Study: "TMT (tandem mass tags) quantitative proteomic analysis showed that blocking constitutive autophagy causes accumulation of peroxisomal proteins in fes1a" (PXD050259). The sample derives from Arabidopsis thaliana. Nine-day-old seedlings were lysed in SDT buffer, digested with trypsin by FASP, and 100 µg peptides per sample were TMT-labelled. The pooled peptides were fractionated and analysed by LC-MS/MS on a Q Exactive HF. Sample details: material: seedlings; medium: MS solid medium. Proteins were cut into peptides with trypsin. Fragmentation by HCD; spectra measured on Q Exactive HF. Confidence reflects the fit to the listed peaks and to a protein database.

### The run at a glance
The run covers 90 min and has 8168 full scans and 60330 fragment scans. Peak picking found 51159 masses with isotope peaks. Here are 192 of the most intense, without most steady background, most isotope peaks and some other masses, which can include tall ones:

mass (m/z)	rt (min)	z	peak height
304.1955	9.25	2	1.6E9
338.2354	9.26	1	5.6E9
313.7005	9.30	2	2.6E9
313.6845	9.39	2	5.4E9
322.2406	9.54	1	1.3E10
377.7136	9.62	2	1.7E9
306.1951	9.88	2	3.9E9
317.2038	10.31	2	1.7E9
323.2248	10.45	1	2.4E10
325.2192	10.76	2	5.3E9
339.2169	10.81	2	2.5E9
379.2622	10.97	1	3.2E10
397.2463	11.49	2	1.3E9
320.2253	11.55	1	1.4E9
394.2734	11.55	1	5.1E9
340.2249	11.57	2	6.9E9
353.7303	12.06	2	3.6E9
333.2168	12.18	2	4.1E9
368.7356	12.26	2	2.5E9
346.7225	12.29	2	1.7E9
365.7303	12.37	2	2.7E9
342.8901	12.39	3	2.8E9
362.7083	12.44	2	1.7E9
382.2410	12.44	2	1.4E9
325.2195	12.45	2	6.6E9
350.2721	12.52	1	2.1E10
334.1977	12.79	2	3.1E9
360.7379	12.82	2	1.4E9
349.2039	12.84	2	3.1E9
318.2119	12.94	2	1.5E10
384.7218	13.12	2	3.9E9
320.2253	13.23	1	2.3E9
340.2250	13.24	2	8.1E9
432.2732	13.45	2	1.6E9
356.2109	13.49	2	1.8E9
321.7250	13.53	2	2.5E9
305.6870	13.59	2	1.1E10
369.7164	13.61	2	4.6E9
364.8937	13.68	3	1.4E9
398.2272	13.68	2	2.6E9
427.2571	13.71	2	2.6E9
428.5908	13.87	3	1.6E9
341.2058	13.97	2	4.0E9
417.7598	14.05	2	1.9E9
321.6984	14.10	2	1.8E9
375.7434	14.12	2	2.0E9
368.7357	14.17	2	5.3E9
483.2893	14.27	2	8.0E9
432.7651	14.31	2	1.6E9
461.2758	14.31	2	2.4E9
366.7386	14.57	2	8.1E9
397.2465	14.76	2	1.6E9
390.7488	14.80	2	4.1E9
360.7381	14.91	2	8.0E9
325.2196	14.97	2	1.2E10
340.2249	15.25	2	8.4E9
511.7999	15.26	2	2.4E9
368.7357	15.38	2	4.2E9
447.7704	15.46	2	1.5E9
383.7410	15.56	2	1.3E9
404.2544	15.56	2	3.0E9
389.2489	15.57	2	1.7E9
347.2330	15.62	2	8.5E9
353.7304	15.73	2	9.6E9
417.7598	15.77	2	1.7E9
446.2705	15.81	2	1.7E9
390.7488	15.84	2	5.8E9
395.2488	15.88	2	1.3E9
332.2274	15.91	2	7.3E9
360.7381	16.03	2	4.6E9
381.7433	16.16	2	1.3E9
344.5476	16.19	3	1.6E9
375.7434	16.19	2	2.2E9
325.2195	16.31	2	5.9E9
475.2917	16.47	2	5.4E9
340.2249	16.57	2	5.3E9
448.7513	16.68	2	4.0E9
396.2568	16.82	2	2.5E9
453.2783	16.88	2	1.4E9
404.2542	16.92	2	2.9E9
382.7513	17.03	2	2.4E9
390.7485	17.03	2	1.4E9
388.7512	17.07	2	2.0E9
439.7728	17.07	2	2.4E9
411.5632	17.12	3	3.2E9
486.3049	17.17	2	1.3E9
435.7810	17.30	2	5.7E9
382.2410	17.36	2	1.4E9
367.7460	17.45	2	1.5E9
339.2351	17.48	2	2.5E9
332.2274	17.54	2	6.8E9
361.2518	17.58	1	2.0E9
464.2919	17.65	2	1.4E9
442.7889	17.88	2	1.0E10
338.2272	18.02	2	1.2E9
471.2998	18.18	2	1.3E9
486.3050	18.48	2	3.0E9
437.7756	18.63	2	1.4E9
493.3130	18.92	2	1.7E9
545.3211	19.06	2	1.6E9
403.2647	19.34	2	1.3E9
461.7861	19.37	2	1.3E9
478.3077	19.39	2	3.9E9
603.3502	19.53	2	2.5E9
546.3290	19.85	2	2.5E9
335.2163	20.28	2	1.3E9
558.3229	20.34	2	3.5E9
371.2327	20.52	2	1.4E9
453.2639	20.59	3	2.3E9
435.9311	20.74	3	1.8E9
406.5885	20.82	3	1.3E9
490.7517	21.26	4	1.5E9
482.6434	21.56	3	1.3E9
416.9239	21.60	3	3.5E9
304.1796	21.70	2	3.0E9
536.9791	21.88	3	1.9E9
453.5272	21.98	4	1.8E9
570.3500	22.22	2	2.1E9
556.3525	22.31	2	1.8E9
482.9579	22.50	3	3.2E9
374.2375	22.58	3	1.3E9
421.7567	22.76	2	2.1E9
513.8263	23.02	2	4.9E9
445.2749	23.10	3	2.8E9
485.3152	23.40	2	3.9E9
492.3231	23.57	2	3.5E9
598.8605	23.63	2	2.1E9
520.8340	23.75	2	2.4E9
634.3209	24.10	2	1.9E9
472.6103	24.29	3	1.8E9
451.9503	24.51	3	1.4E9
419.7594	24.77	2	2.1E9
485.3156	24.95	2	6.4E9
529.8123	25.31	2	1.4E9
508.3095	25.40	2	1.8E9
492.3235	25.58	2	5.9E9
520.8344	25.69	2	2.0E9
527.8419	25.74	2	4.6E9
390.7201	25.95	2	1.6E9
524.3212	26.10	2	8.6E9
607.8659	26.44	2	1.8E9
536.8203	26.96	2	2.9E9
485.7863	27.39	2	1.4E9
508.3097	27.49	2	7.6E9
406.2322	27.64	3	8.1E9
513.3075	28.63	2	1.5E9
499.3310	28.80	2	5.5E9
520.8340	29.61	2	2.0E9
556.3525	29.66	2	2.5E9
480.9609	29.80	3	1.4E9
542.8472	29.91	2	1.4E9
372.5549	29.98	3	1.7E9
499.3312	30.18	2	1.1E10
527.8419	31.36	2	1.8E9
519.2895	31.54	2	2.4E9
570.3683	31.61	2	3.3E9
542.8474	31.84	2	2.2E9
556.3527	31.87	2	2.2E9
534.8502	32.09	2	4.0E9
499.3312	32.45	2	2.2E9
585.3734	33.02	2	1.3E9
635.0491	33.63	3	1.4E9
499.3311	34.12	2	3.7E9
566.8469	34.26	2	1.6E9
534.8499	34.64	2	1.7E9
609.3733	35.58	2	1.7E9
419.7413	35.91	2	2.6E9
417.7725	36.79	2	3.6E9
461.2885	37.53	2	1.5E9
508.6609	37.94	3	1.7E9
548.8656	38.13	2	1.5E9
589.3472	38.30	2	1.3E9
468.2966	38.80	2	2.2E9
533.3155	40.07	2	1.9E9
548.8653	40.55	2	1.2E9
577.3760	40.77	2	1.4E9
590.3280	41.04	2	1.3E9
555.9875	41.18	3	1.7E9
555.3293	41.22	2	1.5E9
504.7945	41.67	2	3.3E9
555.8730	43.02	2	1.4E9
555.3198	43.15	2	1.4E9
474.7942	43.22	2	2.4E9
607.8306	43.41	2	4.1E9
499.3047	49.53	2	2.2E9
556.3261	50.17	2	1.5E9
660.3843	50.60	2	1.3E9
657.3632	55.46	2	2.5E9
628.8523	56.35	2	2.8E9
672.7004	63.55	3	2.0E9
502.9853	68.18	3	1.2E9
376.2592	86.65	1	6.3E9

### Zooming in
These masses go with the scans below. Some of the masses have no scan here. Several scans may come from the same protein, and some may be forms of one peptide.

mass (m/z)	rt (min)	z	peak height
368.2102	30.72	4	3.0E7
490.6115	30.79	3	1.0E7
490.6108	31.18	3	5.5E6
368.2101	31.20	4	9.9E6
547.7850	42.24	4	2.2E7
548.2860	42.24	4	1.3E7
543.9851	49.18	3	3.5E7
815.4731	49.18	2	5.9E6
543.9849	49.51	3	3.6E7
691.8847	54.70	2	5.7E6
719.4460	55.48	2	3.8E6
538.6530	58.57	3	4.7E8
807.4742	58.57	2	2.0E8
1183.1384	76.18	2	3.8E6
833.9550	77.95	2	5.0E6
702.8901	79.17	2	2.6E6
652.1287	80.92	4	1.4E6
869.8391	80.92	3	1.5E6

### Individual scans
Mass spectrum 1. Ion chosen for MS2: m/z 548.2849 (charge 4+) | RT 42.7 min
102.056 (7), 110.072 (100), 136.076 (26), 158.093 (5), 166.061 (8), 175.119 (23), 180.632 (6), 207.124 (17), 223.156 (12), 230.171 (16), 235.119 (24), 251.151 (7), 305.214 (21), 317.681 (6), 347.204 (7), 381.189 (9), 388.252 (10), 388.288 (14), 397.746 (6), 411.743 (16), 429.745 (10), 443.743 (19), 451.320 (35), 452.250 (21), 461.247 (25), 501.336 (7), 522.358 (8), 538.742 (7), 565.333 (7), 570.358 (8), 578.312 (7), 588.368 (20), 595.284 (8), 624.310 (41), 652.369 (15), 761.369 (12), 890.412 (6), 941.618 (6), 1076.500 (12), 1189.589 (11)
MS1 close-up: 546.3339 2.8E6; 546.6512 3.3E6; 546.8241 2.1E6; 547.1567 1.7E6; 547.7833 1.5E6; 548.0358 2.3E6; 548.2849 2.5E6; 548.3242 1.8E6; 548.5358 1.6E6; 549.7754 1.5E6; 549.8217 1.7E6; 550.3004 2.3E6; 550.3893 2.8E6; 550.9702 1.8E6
Assignment: (+304.21)-M(+15.99)LSPHILGEEHYNTAR isolated at M+2 (0.99)
Protein: ATP synthase subunit beta-1, mitochondrial (At5g08670, P83483) (or a close relative)
Annotated peaks: H immonium 110.072 | y5 624.310 | Y immonium 136.076 | y4 461.247 | PH internal 235.119 | y1 175.119 | whole tag 305.214 | b1 452.250 | b3-CH4SO 588.368 | b5++ 443.743 | PH-CO internal 207.124 | b3 652.369 | y6 761.369 | HI-CO internal 223.156 | y6++ 381.189 | y10++ 595.284 | E immonium 102.056 | b2-CH4SO 501.336 | b2 565.333 | y3 347.204 | y9++ 538.742 | HI internal 251.151 | y7 890.412 | y1-NH3 158.093

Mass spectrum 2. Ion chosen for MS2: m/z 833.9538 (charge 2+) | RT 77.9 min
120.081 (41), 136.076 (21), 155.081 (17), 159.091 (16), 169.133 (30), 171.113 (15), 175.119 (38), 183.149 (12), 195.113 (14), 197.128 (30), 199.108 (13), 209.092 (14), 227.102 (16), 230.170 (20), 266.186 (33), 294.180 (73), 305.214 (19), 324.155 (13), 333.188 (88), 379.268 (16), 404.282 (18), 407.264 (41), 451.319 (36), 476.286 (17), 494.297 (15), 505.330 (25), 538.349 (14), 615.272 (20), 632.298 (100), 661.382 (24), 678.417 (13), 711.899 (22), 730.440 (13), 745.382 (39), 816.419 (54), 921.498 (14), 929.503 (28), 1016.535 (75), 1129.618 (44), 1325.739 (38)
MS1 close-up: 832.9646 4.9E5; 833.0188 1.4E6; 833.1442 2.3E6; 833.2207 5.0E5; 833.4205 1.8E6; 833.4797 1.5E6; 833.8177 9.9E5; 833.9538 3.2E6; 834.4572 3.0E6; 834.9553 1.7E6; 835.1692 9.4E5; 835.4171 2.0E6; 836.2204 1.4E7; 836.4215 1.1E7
Assignment: (+42.01)-TTPPVLSLALPSDTGR (0.99)
Protein: Pyridoxal kinase (PK, Q8W1X2)
Annotated peaks: y6 632.298 | y3 333.188 | y10 1016.535 | PPV internal 294.180 | y8 816.419 | y11 1129.618 | PPVL internal 407.264 | y7 745.382 | y13 1325.739 | y1 175.119 | PV internal 197.128 | PV-CO internal 169.133 | y9 929.503 | y14++ 711.899 | y6-NH3 615.272 | b2-H2O 227.102 | PPVLS internal 494.297 | TP-CO internal 171.113 | PP internal 195.113 | TP internal 199.108 | b3-H2O 324.155

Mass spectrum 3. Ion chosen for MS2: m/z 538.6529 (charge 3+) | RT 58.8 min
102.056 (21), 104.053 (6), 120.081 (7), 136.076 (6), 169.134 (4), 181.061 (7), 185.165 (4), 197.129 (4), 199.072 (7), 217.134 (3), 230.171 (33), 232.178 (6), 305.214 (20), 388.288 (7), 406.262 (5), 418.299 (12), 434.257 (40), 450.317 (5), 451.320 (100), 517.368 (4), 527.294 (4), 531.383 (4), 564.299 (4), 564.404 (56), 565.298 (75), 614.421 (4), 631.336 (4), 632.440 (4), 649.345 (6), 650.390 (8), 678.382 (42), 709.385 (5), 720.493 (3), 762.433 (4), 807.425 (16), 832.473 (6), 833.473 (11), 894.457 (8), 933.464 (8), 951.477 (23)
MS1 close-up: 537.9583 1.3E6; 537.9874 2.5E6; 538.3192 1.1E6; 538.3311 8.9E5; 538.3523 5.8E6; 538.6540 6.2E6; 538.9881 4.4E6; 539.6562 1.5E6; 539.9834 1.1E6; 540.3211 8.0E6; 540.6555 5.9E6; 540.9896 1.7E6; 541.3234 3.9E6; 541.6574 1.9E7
Assignment: (+304.21)-EMIESGVIK(+304.21) (0.99)
Protein: ATP synthase subunit beta-1, mitochondrial (At5g08670, P83483) (or a close relative)
Annotated peaks: y1 451.320 | b2 565.298 | y2 564.404 | b3 678.382 | b1 434.257 | b6 951.477 | E immonium 102.056 | whole tag 305.214 | b4 807.425 | b5 894.457 | b6-H2O 933.464 | a3 650.390 | M immonium 104.053 | a1 406.262 | y4 720.493

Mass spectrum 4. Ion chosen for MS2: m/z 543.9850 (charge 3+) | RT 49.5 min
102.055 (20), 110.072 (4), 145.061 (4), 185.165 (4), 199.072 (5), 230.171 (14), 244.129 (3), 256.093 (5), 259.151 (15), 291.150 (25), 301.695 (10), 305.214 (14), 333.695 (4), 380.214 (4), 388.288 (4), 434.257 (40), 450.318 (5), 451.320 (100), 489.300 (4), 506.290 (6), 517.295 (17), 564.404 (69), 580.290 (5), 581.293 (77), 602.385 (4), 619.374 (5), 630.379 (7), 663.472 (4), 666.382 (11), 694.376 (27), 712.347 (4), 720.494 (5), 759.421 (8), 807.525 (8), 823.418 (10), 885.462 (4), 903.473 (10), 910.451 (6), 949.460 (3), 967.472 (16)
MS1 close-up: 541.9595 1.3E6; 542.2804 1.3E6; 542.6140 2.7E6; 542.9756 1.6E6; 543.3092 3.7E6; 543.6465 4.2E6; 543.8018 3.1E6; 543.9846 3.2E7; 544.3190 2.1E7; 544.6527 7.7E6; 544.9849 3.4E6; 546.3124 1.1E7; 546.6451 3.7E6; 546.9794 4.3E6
Relative to scan 3, the neutral mass is about 16.00 Da heavier. The peaks in common include scan 3's b1, y1, y2 and y4. Moved by the same mass: that scan's b2 to 581.293, b3 to 694.376, b4 to 823.418, b5 to 910.451, b6 to 967.472.
Assignment: (+304.21)-EM(+15.99)IESGVIK(+304.21) (0.99)
Protein: ATP synthase subunit beta-1, mitochondrial (At5g08670, P83483) (or a close relative)
Annotated peaks: y1 451.320 | b2 581.293 | y2 564.404 | b1 434.257 | b3 694.376 | E immonium 102.055 | b2-CH4SO 517.295 | b6 967.472 | whole tag 305.214 | a3 666.382 | b6-CH4SO 903.473 | b4 823.418 | y5 807.525 | b4-CH4SO 759.421 | b3-CH4SO 630.379 | b5 910.451 | y4 720.494 | y3 663.472 | SG internal 145.061 | SGV internal 244.129 | b6-H2O 949.460

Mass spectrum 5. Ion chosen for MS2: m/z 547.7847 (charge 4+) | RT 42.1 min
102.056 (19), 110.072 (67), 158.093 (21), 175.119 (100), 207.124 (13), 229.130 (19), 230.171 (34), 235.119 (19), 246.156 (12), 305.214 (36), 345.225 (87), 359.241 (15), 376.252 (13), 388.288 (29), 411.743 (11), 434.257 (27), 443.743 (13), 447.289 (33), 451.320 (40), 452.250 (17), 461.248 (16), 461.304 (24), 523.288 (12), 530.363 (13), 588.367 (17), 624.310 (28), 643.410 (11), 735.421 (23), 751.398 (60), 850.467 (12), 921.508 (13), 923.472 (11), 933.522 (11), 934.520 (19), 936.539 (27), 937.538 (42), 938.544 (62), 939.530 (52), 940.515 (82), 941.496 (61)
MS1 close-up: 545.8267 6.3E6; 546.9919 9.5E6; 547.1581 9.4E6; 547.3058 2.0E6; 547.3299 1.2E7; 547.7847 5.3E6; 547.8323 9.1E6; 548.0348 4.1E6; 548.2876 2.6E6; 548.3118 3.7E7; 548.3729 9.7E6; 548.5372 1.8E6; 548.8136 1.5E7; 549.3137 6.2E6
Assignment: (+304.21)-M(+15.99)LSPHILGEEHYNTAR (0.90)
Protein: ATP synthase subunit beta-1, mitochondrial (At5g08670, P83483) (or a close relative)
Annotated peaks: y1 175.119 | H immonium 110.072 | whole tag 305.214 | y5 624.310 | y1-NH3 158.093 | y2-NH3 229.130 | E immonium 102.056 | b3-CH4SO 588.367 | b1 452.250 | y4 461.248 | b5++ 443.743 | y2 246.156

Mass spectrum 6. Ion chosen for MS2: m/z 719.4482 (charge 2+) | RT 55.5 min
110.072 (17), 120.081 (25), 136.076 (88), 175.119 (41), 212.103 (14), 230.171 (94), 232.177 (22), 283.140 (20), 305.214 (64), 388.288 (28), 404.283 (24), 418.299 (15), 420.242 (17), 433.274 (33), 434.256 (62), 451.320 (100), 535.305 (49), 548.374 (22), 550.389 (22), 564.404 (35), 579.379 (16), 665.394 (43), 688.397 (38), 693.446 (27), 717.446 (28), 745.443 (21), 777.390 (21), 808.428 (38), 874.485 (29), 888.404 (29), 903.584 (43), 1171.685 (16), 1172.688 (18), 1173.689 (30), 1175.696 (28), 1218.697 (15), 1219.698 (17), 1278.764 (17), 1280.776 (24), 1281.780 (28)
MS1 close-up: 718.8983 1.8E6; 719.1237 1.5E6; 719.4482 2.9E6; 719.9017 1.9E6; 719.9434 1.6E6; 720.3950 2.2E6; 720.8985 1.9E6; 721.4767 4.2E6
Assignment: (+304.21)-ETPIELK(+304.21) (0.98)
Protein: 3-hydroxyacyl-[acyl-carrier-protein] dehydratase (At2g22230, Q9SIE3)
Annotated peaks: y1 451.320 | whole tag 305.214 | b1 434.256 | b2 535.305 | y5 903.584 | y2 564.404 | b5 874.485 | a4 717.446 | y3 693.446 | b4 745.443

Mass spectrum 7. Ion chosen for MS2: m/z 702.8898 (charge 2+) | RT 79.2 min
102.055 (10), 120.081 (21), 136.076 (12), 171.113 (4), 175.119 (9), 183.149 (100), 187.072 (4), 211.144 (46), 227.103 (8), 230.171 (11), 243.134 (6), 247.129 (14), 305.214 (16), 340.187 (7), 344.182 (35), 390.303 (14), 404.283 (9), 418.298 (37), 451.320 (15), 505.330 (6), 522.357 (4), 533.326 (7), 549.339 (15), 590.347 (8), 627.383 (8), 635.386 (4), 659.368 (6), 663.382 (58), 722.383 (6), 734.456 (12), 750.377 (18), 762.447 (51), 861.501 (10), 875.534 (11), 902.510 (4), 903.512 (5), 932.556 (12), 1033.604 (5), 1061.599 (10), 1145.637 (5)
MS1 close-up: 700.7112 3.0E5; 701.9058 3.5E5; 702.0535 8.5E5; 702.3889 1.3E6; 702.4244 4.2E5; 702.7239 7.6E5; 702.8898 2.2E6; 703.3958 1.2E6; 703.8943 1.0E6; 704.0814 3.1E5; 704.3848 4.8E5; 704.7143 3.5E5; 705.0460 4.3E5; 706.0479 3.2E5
Assignment: (+304.21)-IMNVLGEPID (0.99)
Protein: ATP synthase subunit beta-1, mitochondrial (At5g08670, P83483) (or a close relative)
Annotated peaks: PI-CO internal 183.149 | b3 663.382 | b4 762.447 | PI internal 211.144 | b1 418.298 | y3 344.182 | whole tag 305.214 | b2 549.339 | a1 390.303 | y2 247.129 | a4 734.456 | b6 932.556 | b5 875.534 | E immonium 102.055 | b7 1061.599 | EP internal 227.103 | EPI internal 340.187 | a7 1033.604 | GE internal 187.072 | LG internal 171.113 | a3 635.386

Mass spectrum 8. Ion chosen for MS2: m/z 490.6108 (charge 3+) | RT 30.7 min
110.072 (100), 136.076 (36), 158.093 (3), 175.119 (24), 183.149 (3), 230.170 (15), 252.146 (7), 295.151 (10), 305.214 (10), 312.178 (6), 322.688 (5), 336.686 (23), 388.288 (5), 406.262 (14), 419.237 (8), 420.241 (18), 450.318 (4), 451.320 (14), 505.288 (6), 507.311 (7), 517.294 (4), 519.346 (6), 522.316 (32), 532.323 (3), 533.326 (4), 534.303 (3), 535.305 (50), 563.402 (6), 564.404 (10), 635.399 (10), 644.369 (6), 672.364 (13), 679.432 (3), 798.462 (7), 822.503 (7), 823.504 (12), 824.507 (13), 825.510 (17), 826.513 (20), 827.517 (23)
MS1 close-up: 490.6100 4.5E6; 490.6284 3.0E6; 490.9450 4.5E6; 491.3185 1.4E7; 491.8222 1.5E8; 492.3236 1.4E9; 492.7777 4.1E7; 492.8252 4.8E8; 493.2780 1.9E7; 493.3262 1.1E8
Assignment: (+304.21)-TEHYLPIHR (0.99)
Protein: ATP synthase subunit beta-1, mitochondrial (At5g08670, P83483) (or a close relative)
Annotated peaks: H immonium 110.072 | b2 535.305 | Y immonium 136.076 | y4 522.316 | y1 175.119 | b3++ 336.686 | b1 406.262 | b3 672.364 | whole tag 305.214 | y5 635.399 | y2-NH3 295.151 | a2 507.311 | y6 798.462 | y4-NH3 505.288 | a3 644.369 | y2 312.178 | b2-H2O 517.294 | y1-NH3 158.093

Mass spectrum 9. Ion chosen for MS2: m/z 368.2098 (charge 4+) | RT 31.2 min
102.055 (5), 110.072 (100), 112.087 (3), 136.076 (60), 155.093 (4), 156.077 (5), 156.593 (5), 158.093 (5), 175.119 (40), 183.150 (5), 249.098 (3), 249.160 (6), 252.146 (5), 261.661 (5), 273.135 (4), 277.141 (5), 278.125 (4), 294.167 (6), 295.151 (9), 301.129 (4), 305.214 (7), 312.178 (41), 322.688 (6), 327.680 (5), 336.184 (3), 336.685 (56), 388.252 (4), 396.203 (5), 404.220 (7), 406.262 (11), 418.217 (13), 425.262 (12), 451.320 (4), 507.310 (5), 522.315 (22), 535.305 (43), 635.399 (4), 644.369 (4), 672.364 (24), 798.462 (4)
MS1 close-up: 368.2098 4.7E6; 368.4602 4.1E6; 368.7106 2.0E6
The same neutral mass as scan 8, in a different charge state and at about the same time. Shared peaks include that scan's b2, b3, b3++, y1, y2, y4, y5 and y6.
Assignment: (+304.21)-TEHYLPIHR (0.99)
Protein: ATP synthase subunit beta-1, mitochondrial (At5g08670, P83483) (or a close relative)
Annotated peaks: H immonium 110.072 | Y immonium 136.076 | b3++ 336.685 | b2 535.305 | y2 312.178 | y1 175.119 | b3 672.364 | y4 522.315 | b4++ 418.217 | y3 425.262 | b1 406.262 | y2-NH3 295.151 | whole tag 305.214 | y2-H2O 294.167 | E immonium 102.055 | y4++ 261.661 | y1-NH3 158.093 | b3-H2O++ 327.680 | a2 507.310 | y2++ 156.593 | a3 644.369 | HY internal 301.129 | HY-CO internal 273.135 | y5 635.399 | y6 798.462 | R-NH3 immonium 112.087

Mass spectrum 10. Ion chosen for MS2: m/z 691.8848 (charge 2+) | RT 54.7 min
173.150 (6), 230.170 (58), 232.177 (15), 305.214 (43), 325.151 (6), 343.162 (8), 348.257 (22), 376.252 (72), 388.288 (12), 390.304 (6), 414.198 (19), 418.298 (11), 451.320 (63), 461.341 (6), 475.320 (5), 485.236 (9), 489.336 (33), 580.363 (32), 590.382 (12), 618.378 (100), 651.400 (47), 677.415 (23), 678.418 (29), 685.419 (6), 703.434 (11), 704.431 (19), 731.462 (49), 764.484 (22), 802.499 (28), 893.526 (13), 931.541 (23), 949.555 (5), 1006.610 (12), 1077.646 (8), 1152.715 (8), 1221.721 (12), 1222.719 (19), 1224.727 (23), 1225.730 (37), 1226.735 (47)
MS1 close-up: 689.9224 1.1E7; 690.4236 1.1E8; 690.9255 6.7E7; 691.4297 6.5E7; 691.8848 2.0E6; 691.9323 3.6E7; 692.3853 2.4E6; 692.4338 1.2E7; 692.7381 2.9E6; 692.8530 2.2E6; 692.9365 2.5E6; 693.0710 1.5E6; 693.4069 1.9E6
Assignment: (+42.01)-ATQAAAAASFK(+304.21) (0.90)
Protein: At1g01640 (At3g01790, Q7XA68)
Annotated peaks: y1 451.320 | whole tag 305.214 | b4 414.198 | b5 485.236 | b3 343.162 | b3-H2O 325.151 | y3 685.419

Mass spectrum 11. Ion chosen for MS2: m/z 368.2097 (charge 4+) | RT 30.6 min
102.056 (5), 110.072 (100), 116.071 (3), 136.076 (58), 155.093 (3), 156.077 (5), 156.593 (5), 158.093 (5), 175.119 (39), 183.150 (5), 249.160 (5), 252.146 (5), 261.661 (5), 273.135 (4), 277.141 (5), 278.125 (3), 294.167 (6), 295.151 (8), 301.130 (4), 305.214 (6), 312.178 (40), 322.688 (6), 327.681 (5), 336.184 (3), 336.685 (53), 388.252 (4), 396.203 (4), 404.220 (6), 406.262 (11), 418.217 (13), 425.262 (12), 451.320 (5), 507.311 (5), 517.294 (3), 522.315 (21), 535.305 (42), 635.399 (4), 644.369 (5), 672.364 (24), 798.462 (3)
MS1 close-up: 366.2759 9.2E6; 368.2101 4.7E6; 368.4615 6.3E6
The same precursor as scan 9. The peaks in common include scan 9's y1, y2, y2++, y3, y4, y4++, y5 and y6.
Assignment: (+304.21)-TEHYLPIHR (0.99)
Protein: ATP synthase subunit beta-1, mitochondrial (At5g08670, P83483) (or a close relative)
Annotated peaks: H immonium 110.072 | Y immonium 136.076 | b3++ 336.685 | b2 535.305 | y2 312.178 | y1 175.119 | b3 672.364 | y4 522.315 | b4++ 418.217 | y3 425.262 | b1 406.262 | y2-NH3 295.151 | whole tag 305.214 | y2-H2O 294.167 | E immonium 102.056 | a2 507.311 | y1-NH3 158.093 | a3 644.369 | b3-H2O++ 327.681 | y4++ 261.661 | y2++ 156.593 | y5 635.399 | HY internal 301.130 | HY-CO internal 273.135 | y6 798.462 | b2-H2O 517.294

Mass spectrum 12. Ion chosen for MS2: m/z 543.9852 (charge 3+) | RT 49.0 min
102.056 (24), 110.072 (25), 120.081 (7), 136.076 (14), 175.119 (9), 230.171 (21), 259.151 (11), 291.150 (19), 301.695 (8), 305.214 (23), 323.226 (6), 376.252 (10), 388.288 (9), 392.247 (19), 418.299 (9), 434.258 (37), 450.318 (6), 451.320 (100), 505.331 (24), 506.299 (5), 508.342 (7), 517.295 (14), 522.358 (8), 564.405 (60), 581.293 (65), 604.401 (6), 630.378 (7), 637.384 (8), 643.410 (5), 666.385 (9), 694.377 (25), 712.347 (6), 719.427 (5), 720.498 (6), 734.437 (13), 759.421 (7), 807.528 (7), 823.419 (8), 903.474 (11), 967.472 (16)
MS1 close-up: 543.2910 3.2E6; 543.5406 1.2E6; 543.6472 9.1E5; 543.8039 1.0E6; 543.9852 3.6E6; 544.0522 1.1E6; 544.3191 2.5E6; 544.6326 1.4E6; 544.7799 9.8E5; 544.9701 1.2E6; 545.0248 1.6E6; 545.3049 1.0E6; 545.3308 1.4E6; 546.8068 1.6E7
The same precursor as scan 4. The peaks in common include scan 4's b2, b3, b4, b6, y1, y2, y4 and y5.
Assignment: (+304.21)-EM(+15.99)IESGVIK(+304.21) (0.99)
Protein: ATP synthase subunit beta-1, mitochondrial (At5g08670, P83483) (or a close relative)
Annotated peaks: y1 451.320 | b2 581.293 | y2 564.405 | b1 434.258 | b3 694.377 | E immonium 102.056 | whole tag 305.214 | b6 967.472 | b2-CH4SO 517.295 | b6-CH4SO 903.474 | a3 666.385 | b4 823.419 | y5 807.528 | b3-CH4SO 630.378 | b4-CH4SO 759.421 | y4 720.498

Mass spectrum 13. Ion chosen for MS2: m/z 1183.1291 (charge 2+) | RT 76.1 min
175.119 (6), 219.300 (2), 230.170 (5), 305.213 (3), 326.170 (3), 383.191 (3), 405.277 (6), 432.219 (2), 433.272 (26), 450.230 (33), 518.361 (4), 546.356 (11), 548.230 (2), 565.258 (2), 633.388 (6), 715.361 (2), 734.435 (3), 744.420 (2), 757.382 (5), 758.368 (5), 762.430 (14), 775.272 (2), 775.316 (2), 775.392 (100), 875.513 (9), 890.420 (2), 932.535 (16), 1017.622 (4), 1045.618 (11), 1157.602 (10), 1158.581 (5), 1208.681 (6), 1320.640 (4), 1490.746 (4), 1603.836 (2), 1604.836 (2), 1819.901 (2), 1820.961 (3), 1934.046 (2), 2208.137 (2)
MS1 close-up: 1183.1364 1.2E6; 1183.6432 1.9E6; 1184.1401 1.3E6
Assignment: (+304.21)-QISELGIYPAVDPLDSTSR (0.99)
Protein: ATP synthase subunit beta-1, mitochondrial (At5g08670, P83483) (or a close relative)
Annotated peaks: y7 775.392 | y4 450.230 | b1 433.272 | b6 932.535 | b4 762.430 | b7 1045.618 | b2 546.356 | b5 875.513 | b3 633.388 | a1 405.277 | y1 175.119 | b8 1208.681 | y7-NH3 758.368 | y7-H2O 757.382 | y12 1320.640 | y14 1490.746 | a2 518.361 | a7 1017.622 | whole tag 305.213 | a4 734.435 | DPL internal 326.170 | PAVD internal 383.191 | y5 565.258 | y8 890.420 | b4-H2O 744.420 | y15 13C 1604.836 | y17 1819.901 | y5-NH3 548.230 | y4-H2O 432.219 | y15 1603.836

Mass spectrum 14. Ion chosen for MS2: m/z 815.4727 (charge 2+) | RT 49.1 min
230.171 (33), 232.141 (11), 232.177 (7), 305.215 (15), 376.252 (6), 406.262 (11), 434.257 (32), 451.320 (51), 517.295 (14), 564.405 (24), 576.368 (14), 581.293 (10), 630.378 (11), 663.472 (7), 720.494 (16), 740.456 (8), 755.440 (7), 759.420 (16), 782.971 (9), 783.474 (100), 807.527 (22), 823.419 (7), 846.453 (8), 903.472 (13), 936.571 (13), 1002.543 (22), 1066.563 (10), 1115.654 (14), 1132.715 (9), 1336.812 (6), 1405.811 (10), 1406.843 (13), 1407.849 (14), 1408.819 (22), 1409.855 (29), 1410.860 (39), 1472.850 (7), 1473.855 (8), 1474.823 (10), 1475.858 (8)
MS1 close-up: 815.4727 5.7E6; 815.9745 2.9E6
The same neutral mass as scan 4, in a different charge state and at about the same time. The peaks in common include that scan's b1, b2, b4, y1, y2, y3, y4 and y5.
Assignment: (+304.21)-EM(+15.99)IESGVIK(+304.21) (0.99)
Protein: ATP synthase subunit beta-1, mitochondrial (At5g08670, P83483) (or a close relative)
Annotated peaks: prec-CH4SO++ 783.474 | y1 451.320 | b1 434.257 | y2 564.405 | b7-CH4SO 1002.543 | y5 807.527 | b4-CH4SO 759.420 | y4 720.494 | whole tag 305.215 | b2-CH4SO 517.295 | b6-CH4SO 903.472 | y6 936.571 | a1 406.262 | b3-CH4SO 630.378 | b2 581.293 | b5-CH4SO 846.453 | b4 823.419 | y3 663.472

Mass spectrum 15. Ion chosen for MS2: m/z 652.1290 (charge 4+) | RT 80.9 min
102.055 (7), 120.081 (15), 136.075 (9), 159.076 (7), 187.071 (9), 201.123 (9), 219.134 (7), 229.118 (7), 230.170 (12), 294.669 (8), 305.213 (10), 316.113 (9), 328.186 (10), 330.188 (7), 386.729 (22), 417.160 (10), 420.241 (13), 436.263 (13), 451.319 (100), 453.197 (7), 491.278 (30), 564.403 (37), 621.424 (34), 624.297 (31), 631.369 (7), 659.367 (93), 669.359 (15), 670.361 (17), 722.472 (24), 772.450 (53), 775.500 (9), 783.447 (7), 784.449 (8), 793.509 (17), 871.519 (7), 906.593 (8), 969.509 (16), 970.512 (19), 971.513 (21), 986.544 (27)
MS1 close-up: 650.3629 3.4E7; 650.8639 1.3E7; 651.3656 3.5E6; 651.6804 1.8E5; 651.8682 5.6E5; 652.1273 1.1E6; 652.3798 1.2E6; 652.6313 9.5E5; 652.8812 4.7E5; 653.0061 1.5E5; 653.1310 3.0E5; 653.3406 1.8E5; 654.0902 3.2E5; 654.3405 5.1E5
Assignment: (+304.21)-DAPALVDLATGQ(+0.98)EILATGIK(+304.21) (0.60) or (+304.21)-DAPALVDLATGQEILATGIK(+304.21) isolated at M+1 (0.25)
The 1 Da shift has two readings: isotope or deamidation.
Protein: ATP synthase subunit beta-1, mitochondrial (At5g08670, P83483) (or a close relative)
Annotated peaks for the first candidate: y1 451.319 | b4 659.367 | b5 772.450 | y2 564.403 | y3 621.424 | b2 491.278 | b7 986.544 | y4 722.472 | y5 793.509 | b1 420.241 | LVD internal 328.186 | TGQ(+0.98)E internal 417.160 | whole tag 305.213 | GQ(+0.98)E internal 316.113 | GQ(+0.98) internal 187.071 | y5-H2O 775.500 | DL-CO internal 201.123 | y6 906.593 | TG internal 159.076 | b6 871.519 | DL internal 229.118 | a4 631.369 | E immonium 102.055

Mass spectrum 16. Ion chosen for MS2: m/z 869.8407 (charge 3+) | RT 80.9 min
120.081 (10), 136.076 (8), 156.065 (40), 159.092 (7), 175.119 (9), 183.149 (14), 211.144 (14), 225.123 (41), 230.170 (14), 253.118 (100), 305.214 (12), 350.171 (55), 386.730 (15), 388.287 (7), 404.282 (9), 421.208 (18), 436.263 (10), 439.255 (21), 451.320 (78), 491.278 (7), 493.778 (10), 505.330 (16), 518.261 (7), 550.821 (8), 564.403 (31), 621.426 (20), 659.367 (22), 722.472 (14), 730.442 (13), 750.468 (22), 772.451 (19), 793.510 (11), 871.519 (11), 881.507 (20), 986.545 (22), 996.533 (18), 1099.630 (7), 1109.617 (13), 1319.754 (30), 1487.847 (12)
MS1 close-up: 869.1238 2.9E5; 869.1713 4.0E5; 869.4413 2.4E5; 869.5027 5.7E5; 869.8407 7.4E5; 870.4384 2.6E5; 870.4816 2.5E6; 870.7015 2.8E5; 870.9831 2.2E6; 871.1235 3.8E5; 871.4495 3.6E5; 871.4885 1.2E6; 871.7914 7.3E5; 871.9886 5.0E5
Assignment: (+304.21)-DAPALVDLATGQEILATGIK(+304.21) isolated at M+3 (0.60) or (+304.21)-DAPALVDLATGQ(+0.98)EILATGIK(+304.21) isolated at M+2 (0.35)
The 1 Da shift has two readings: isotope or deamidation.
Protein: ATP synthase subunit beta-1, mitochondrial (At5g08670, P83483) (or a close relative)
Annotated peaks for the first candidate: y1 451.320 | y2 564.403 | b4 659.367 | b7 986.545 | y3 621.426 | b5 772.451 | y4 722.472 | whole tag 305.214 | b6 871.519 | y5 793.510 | b8 1099.630 | b2 491.278

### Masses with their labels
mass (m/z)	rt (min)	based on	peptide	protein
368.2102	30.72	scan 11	(+304.21)-TEHYLPIHR	At5g08670 (or a close relative)
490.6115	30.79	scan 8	(+304.21)-TEHYLPIHR	At5g08670 (or a close relative)
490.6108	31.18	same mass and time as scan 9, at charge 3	(+304.21)-TEHYLPIHR	At5g08670 (or a close relative)
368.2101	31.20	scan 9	(+304.21)-TEHYLPIHR	At5g08670 (or a close relative)
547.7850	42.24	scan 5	(+304.21)-M(+15.99)LSPHILGEEHYNTAR	At5g08670 (or a close relative)
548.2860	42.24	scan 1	(+304.21)-M(+15.99)LSPHILGEEHYNTAR isolated at M+2	At5g08670 (or a close relative)
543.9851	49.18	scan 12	(+304.21)-EM(+15.99)IESGVIK(+304.21)	At5g08670 (or a close relative)
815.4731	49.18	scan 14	(+304.21)-EM(+15.99)IESGVIK(+304.21)	At5g08670 (or a close relative)
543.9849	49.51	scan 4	(+304.21)-EM(+15.99)IESGVIK(+304.21)	At5g08670 (or a close relative)
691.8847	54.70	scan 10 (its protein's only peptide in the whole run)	(+42.01)-ATQAAAAASFK(+304.21)	At1g01640 (Q7XA68) (rests on one peptide)
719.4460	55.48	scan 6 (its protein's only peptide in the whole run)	(+304.21)-ETPIELK(+304.21)	3-hydroxyacyl-[acyl-carrier-protein] dehydratase (Q9SIE3) (rests on one peptide)
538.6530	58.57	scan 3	(+304.21)-EMIESGVIK(+304.21)	At5g08670 (or a close relative)
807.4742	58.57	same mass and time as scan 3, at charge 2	(+304.21)-EMIESGVIK(+304.21)	At5g08670 (or a close relative)
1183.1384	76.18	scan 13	(+304.21)-QISELGIYPAVDPLDSTSR	At5g08670 (or a close relative)
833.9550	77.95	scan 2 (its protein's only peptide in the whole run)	(+42.01)-TTPPVLSLALPSDTGR	PK (rests on one peptide)
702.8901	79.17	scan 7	(+304.21)-IMNVLGEPID	At5g08670 (or a close relative)
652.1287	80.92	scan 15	(+304.21)-DAPALVDLATGQ(+0.98)EILATGIK(+304.21) (uncertain)	At5g08670 (or a close relative)
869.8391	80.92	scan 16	(+304.21)-DAPALVDLATGQEILATGIK(+304.21) isolated at M+3 (uncertain)	At5g08670 (or a close relative)

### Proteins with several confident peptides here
- Scans 1, 3, 4, 5, 7, 8, 9, 11, 12, 13, 14, 15 and 16: 6 peptides of ATP synthase subunit beta-1, mitochondrial (At5g08670, P83483). These scans cover residues 169-178, 185-213, 274-282 and 415-449 of its 556 residues. Each could also come from a close relative.